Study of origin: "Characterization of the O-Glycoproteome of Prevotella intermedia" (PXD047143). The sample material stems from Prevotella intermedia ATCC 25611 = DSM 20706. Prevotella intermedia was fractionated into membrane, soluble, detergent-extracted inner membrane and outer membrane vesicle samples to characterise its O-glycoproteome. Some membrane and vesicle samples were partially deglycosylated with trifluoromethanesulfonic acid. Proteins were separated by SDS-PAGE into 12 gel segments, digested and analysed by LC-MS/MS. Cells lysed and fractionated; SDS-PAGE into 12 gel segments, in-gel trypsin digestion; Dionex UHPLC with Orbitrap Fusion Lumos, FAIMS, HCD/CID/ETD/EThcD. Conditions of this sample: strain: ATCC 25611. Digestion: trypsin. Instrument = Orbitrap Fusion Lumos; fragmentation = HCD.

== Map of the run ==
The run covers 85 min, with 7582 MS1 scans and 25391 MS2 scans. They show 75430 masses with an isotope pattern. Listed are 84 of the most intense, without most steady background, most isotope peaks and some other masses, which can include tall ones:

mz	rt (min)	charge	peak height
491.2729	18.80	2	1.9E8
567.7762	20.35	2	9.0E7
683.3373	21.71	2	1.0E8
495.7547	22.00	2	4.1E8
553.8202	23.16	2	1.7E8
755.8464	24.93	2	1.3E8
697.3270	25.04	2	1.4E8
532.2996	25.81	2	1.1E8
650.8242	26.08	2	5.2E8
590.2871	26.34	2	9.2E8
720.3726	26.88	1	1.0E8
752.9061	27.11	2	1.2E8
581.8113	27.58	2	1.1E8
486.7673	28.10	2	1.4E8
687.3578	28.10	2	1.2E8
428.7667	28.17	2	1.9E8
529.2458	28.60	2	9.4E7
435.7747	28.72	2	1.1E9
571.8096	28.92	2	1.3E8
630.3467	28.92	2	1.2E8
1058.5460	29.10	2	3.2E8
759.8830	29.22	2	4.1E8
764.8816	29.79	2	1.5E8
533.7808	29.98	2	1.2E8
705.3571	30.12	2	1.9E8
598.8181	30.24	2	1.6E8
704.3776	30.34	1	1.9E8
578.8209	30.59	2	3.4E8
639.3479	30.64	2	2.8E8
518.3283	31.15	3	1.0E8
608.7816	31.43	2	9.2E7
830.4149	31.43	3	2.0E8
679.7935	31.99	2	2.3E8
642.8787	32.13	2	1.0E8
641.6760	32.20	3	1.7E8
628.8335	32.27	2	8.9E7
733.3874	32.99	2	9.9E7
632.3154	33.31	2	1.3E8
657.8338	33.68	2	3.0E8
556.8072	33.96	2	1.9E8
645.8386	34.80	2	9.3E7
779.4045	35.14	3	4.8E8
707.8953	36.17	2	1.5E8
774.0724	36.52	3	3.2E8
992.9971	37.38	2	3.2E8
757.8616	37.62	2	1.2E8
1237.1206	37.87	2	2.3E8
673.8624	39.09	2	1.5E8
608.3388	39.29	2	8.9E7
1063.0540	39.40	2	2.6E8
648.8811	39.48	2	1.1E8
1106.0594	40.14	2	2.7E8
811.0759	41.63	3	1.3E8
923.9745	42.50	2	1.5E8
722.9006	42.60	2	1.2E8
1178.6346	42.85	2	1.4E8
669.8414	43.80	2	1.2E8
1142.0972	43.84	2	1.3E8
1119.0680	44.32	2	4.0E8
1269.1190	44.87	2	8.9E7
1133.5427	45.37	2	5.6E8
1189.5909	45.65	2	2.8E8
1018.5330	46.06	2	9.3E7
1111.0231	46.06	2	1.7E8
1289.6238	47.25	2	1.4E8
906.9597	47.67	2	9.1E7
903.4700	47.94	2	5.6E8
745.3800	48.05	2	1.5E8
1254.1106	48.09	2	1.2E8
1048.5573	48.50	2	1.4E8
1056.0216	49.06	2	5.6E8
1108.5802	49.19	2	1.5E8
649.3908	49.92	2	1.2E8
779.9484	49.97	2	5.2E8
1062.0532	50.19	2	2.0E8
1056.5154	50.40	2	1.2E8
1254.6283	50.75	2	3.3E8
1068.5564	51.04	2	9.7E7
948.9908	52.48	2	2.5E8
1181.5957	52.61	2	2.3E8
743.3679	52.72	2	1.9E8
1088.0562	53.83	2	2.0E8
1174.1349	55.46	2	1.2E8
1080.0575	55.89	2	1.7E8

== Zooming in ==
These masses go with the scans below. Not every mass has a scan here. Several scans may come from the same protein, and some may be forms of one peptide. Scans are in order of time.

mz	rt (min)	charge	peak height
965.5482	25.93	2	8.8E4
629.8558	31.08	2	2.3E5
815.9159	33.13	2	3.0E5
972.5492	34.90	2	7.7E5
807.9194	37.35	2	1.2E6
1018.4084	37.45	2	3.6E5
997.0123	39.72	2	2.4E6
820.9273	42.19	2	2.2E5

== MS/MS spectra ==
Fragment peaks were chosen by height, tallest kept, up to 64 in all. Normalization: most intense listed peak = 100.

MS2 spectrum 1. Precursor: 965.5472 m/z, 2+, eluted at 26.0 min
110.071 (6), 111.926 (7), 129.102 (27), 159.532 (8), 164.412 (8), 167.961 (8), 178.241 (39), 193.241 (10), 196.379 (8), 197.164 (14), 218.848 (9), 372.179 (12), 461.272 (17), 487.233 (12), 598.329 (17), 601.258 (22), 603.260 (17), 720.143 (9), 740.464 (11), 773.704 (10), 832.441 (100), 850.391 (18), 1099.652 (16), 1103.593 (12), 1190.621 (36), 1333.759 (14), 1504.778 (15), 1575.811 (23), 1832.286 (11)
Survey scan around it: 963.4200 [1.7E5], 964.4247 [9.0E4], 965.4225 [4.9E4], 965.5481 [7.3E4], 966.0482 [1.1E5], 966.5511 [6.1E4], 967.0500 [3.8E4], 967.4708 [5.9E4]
What each peak is:
- 461.272: y4
- 598.329: y5 +H
- 832.441: y7 +PH
- 1103.593: y10 +TAV
- 1190.621: y11 +S
- 1504.778: y14 +SNL
- 1575.811: y15 +A
- 740.464: b7
- 129.102: y1-H2O
- 372.179: internal-PHH
- 110.071: imm(H)
Top hit: KIIASNLSTAVPHHSLNK
Conf.: fairly confident
Other candidates: nothing close

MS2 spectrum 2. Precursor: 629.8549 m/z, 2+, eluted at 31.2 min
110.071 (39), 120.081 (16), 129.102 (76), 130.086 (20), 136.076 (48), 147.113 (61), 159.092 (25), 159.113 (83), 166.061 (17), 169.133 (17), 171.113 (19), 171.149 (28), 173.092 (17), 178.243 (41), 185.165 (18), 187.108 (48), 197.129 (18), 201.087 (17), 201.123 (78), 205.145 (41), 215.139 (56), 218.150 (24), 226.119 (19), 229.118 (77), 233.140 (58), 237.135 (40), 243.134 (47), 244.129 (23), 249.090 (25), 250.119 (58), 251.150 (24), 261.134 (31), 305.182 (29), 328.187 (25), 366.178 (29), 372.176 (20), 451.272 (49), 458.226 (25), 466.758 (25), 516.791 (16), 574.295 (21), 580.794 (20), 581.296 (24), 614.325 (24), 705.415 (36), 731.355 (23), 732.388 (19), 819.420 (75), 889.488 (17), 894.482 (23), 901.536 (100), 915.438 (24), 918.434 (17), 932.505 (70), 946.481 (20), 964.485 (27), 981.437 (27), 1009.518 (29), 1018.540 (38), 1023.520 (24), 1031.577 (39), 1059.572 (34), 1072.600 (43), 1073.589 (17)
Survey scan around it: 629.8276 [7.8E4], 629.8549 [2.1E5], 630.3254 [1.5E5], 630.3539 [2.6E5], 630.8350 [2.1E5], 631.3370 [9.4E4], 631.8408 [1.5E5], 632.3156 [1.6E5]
What each peak is:
- 147.113: y1 +K
- 218.150: y2 +A
- 305.182: y3 +S
- 705.415: y7
- 901.536: y9 +PV
- 451.272: y9^2+
- 1072.600: y11 +GN
- 187.108: b2 +SV
- 244.129: b3 +G
- 129.102: y1-H2O
- 130.086: y1-NH3
- 201.123: y2-NH3
- 226.119: b3-H2O
- 159.113: a2
Top hit: SVGNPVTISVSAK
Conf.: confident
Other candidates: nothing close

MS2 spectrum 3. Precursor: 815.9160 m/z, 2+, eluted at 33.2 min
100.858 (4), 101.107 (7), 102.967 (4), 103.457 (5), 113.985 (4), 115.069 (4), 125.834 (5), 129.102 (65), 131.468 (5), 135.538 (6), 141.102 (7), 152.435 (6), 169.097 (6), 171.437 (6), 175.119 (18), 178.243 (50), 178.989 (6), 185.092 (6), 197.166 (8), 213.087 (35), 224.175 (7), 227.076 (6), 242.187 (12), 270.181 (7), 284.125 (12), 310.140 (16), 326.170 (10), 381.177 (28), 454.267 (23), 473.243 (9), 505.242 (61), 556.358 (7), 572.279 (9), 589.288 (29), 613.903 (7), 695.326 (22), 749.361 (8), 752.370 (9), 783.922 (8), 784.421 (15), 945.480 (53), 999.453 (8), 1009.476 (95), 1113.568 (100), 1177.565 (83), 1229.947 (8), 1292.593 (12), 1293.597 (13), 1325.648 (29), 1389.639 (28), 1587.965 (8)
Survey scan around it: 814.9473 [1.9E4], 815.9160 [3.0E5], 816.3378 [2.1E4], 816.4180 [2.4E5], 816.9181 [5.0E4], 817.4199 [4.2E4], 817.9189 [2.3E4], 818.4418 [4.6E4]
What each peak is:
- 175.119: y1 +R
- 749.361: y7
- 1009.476: y9 +PY
- 505.242: y9^2+
- 1177.565: y11 +PA
- 589.288: y11^2+
- 1292.593: y12 +D
- 1389.639: y13 +P
- 695.326: y13^2+
- 242.187: b2 +KL
- 454.267: b4 +PD
- 572.279: y6-CH4SO
- 945.480: y9-CH4SO
- 473.243: y9-CH4SO^2+
- 1113.568: y11-CH4SO
- 1325.648: y13-CH4SO
- 224.175: b2-H2O
- 101.107: a1
- 783.922: p-CH4SO^2+
- 141.102: internal-PA-CO
- 169.097: internal-PA
- 185.092: internal-PD-CO
- 213.087: internal-PD
- 284.125: internal-DPA
- 310.140: internal-PDP
- 326.170: internal-LPD
- 381.177: internal-PDPA
- 784.421: p-CH4SO^2+ isotope
- 1293.597: y12 isotope
Top hit: KLPDPAPYIAM(+15.99)GADR
Conf.: fairly confident
Other candidates: nothing close

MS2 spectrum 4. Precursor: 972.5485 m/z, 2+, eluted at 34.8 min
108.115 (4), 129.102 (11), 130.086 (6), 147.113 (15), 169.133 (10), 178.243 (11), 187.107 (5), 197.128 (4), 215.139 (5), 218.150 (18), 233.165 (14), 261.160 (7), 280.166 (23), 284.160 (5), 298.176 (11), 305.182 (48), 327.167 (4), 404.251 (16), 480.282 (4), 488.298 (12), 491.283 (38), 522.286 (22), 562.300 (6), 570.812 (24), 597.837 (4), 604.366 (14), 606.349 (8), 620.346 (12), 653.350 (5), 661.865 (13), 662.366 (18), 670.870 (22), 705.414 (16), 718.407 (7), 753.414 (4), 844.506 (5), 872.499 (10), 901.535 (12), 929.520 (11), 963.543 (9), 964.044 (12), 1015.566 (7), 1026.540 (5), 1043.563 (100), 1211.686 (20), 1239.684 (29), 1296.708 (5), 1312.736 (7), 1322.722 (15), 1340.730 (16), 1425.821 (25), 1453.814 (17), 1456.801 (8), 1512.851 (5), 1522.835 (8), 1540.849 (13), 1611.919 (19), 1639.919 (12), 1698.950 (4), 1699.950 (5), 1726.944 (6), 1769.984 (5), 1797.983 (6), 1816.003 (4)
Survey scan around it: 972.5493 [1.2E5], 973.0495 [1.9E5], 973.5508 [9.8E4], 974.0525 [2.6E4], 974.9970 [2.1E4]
Against scan 2, this peptide measures about 685.39 Da heavier. Recurring here: that scan's y1, y2, y3, y7 and y9. Shifted by that mass: that scan's b2 to 872.499 (b8 here), b3 to 929.520 (b9 here).
What each peak is:
- 147.113: y1 +K
- 218.150: y2 +A
- 305.182: y3 +S
- 404.251: y4 +V
- 491.283: y5 +S
- 604.366: y6 +I
- 705.414: y7 +T
- 901.535: y9 +PV
- 1456.801: y15
- 261.160: b2 +FI
- 488.298: b4 +AR
- 872.499: b8
- 929.520: b9 +G
- 1043.563: b10 +N
- 522.286: b10^2+
- 570.812: b11^2+ +P
- 1239.684: b12 +V
- 620.346: b12^2+
- 1340.730: b13 +T
- 670.870: b13^2+
- 1453.814: b14 +I
- 1540.849: b15 +S
- 1639.919: b16 +V
- 1726.944: b17 +S
- 1797.983: b18 +A
- 129.102: y1-H2O
- 130.086: y1-NH3
- 1026.540: b10-NH3
- 562.300: b11-NH3^2+
- 1322.722: b13-H2O
- 661.865: b13-H2O^2+
- 718.407: b14-H2O^2+
- 1522.835: b15-H2O
- 233.165: a2
- 844.506: a8
- 1015.566: a10
- 1211.686: a12
- 1312.736: a13
- 1425.821: a14
- 1512.851: a15
- 1611.919: a16
- 1698.950: a17
- 1769.984: a18
- 963.543: p-H2O^2+
- 964.044: p-NH3^2+
- 169.133: internal-PV-CO
- 187.107: internal-SV
- 197.128: internal-PV
- 215.139: internal-TI
- 280.166: internal-PVT-H2O
- 298.176: internal-PVT
- 662.366: b13-H2O^2+ isotope
- 1699.950: a17 isotope
Top hit: FIARPTSVGNPVTISVSAK
Conf.: confident
Other candidates: nothing close

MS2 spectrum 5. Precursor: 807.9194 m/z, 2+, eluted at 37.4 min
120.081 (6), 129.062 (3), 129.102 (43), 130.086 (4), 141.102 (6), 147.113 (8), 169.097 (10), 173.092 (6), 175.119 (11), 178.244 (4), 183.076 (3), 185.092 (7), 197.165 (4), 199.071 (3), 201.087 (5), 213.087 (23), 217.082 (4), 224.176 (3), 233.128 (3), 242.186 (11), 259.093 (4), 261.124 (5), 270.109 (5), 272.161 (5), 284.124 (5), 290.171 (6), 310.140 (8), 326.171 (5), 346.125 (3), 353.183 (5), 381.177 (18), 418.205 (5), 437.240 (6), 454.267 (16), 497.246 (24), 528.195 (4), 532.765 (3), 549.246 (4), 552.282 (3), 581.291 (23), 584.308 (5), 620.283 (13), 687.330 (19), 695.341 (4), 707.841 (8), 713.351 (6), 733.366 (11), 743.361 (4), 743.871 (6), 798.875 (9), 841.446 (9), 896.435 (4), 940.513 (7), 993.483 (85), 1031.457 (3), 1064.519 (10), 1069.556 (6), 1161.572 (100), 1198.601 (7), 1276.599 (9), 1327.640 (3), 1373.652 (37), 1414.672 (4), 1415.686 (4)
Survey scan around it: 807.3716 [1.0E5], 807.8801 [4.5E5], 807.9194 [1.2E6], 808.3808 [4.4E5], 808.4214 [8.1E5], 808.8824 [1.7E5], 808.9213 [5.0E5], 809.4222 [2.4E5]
Against scan 3, the neutral mass is about 15.99 Da lighter. Shared peaks include that scan's b2, b4 and y1. Shifted by that mass, divided by the ion's charge: scan 3's y7 to 733.366, y9 to 993.483, y9^2+ to 497.246, y11 to 1161.572, y11^2+ to 581.291.
What each peak is:
- 175.119: y1 +R
- 418.205: y4 +GAD
- 549.246: y5 +M
- 620.283: y6 +A
- 733.366: y7 +I
- 896.435: y8 +Y
- 993.483: y9 +P
- 497.246: y9^2+
- 1064.519: y10 +A
- 532.765: y10^2+
- 1161.572: y11 +P
- 581.291: y11^2+
- 1276.599: y12 +D
- 1373.652: y13 +P
- 687.330: y13^2+
- 743.871: y14^2+ +L
- 242.186: b2 +KL
- 454.267: b4 +PD
- 224.176: b2-H2O
- 437.240: b4-NH3
- 141.102: internal-PA-CO
- 169.097: internal-PA
- 185.092: internal-PD-CO
- 213.087: internal-PD
- 233.128: internal-PY-CO
- 261.124: internal-PY
- 284.124: internal-DPA
- 310.140: internal-PDP
- 326.171: internal-LPD
- 381.177: internal-PDPA
Top hit: KLPDPAPYIAMGADR
Conf.: confident
Other candidates: nothing close

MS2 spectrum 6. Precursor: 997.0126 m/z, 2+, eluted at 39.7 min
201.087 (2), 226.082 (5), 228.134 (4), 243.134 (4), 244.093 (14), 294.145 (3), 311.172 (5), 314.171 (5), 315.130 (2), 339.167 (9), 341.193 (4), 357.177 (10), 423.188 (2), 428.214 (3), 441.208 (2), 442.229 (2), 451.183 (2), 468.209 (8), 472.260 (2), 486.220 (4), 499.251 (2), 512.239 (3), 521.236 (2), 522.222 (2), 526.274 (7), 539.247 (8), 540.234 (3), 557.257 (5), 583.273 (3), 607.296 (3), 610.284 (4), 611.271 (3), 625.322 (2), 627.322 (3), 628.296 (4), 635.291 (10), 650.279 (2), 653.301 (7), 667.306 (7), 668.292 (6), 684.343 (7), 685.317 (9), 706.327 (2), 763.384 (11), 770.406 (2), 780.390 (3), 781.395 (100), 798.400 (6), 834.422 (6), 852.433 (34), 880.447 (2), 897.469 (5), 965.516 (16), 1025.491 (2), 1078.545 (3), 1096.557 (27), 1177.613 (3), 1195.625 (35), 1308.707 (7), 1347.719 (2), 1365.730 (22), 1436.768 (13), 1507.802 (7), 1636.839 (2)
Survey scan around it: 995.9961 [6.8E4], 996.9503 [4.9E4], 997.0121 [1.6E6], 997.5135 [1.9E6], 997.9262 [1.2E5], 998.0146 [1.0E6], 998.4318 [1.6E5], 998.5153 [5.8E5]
What each peak is:
- 341.193: y3 +GHK
- 526.274: y5 +GQ
- 627.322: y6 +T
- 684.343: y7 +G
- 781.395: y8 +P
- 852.433: y9 +A
- 965.516: y10 +L
- 1096.557: y11 +M
- 1195.625: y12 +V
- 1308.707: y13 +I
- 1365.730: y14 +G
- 1436.768: y15 +A
- 1507.802: y16 +A
- 1636.839: y17 +E
- 244.093: b2 +EN
- 357.177: b3 +L
- 486.220: b4 +E
- 557.257: b5 +A
- 628.296: b6 +A
- 685.317: b7 +G
- 798.400: b8 +I
- 897.469: b9 +V
- 763.384: y8-H2O
- 834.422: y9-H2O
- 1078.545: y11-H2O
- 1177.613: y12-H2O
- 1347.719: y14-H2O
- 226.082: b2-H2O
- 339.167: b3-H2O
- 468.209: b4-H2O
- 539.247: b5-H2O
- 540.234: b5-NH3
- 610.284: b6-H2O
- 611.271: b6-NH3
- 667.306: b7-H2O
- 668.292: b7-NH3
- 780.390: b8-H2O
- 880.447: b9-NH3
- 770.406: a8
- 201.087: internal-EA
- 228.134: internal-NL
- 243.134: internal-LE
- 314.171: internal-LEA
- 428.214: internal-NLEA
- 441.208: internal-PGTGQ
Top hit: ENLEAAGIVMLAPGTGQGHK
Conf.: confident
Other candidates: nothing close

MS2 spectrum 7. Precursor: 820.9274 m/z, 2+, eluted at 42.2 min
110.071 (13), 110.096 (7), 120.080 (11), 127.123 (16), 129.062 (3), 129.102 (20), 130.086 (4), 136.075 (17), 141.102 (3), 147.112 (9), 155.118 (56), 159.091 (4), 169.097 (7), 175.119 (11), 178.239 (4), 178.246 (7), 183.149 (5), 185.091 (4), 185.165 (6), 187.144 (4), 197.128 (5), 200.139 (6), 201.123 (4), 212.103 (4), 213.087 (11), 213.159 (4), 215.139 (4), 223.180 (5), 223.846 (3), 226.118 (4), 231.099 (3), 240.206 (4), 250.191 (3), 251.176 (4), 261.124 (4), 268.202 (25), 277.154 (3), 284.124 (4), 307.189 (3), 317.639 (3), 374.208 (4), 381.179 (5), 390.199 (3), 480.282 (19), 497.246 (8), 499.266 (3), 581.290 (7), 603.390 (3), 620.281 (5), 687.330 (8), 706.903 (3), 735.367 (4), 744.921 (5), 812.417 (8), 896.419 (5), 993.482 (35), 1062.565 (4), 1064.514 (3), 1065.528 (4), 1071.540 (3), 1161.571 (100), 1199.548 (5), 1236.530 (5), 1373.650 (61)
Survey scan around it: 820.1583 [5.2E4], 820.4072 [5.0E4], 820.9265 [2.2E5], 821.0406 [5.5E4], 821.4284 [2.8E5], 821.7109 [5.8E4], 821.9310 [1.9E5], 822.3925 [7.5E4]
What each peak is:
- 175.119: y1 +R
- 620.281: y6
- 993.482: y9 +PYI
- 497.246: y9^2+
- 1064.514: y10 +A
- 1161.571: y11 +P
- 581.290: y11^2+
- 1373.650: y13 +PD
- 687.330: y13^2+
- 155.118: b1 +(+26.02)-K
- 268.202: b2 +L
- 480.282: b4 +PD
- 250.191: b2-H2O
- 251.176: b2-NH3
- 127.123: a1
- 240.206: a2
- 812.417: p-NH3^2+
- 141.102: internal-PA-CO
- 169.097: internal-PA
- 185.091: internal-PD-CO
- 213.087: internal-PD
- 261.124: internal-PY
- 277.154: internal-YI
- 284.124: internal-DPA
- 374.208: internal-PYI
- 381.179: internal-PDPA
- 136.075: imm(Y)
Top hit: (+26.02)-KLPDPAPYIAMGADR
Conf.: tentative
Other candidates: nothing close

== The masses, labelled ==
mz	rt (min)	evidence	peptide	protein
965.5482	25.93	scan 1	KIIASNLSTAVPHHSLNK	Gliding motility protein GldM (A0A2G9IHS1)
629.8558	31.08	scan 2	SVGNPVTISVSAK	Gliding motility protein GldM (A0A2G9IHS1)
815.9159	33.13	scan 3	KLPDPAPYIAM(+15.99)GADR	Gliding motility protein GldM (A0A2G9IHS1)
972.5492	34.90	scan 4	FIARPTSVGNPVTISVSAK	Gliding motility protein GldM (A0A2G9IHS1)
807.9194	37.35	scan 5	KLPDPAPYIAMGADR	Gliding motility protein GldM (A0A2G9IHS1)
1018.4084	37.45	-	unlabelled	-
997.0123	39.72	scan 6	ENLEAAGIVMLAPGTGQGHK	Gliding motility protein GldM (A0A2G9IHS1)
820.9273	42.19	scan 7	(+26.02)-KLPDPAPYIAMGADR (only a guess)	Gliding motility protein GldM (A0A2G9IHS1), if the peptide is right

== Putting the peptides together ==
- Scans 1, 2, 3, 4, 5 and 6: 5 peptides of Gliding motility protein GldM (CTM58_06745, A0A2G9IHS1). These scans cover residues 120-139, 162-179, 384-402 and 415-429 of its 529 residues. Scan 7 may belong here too.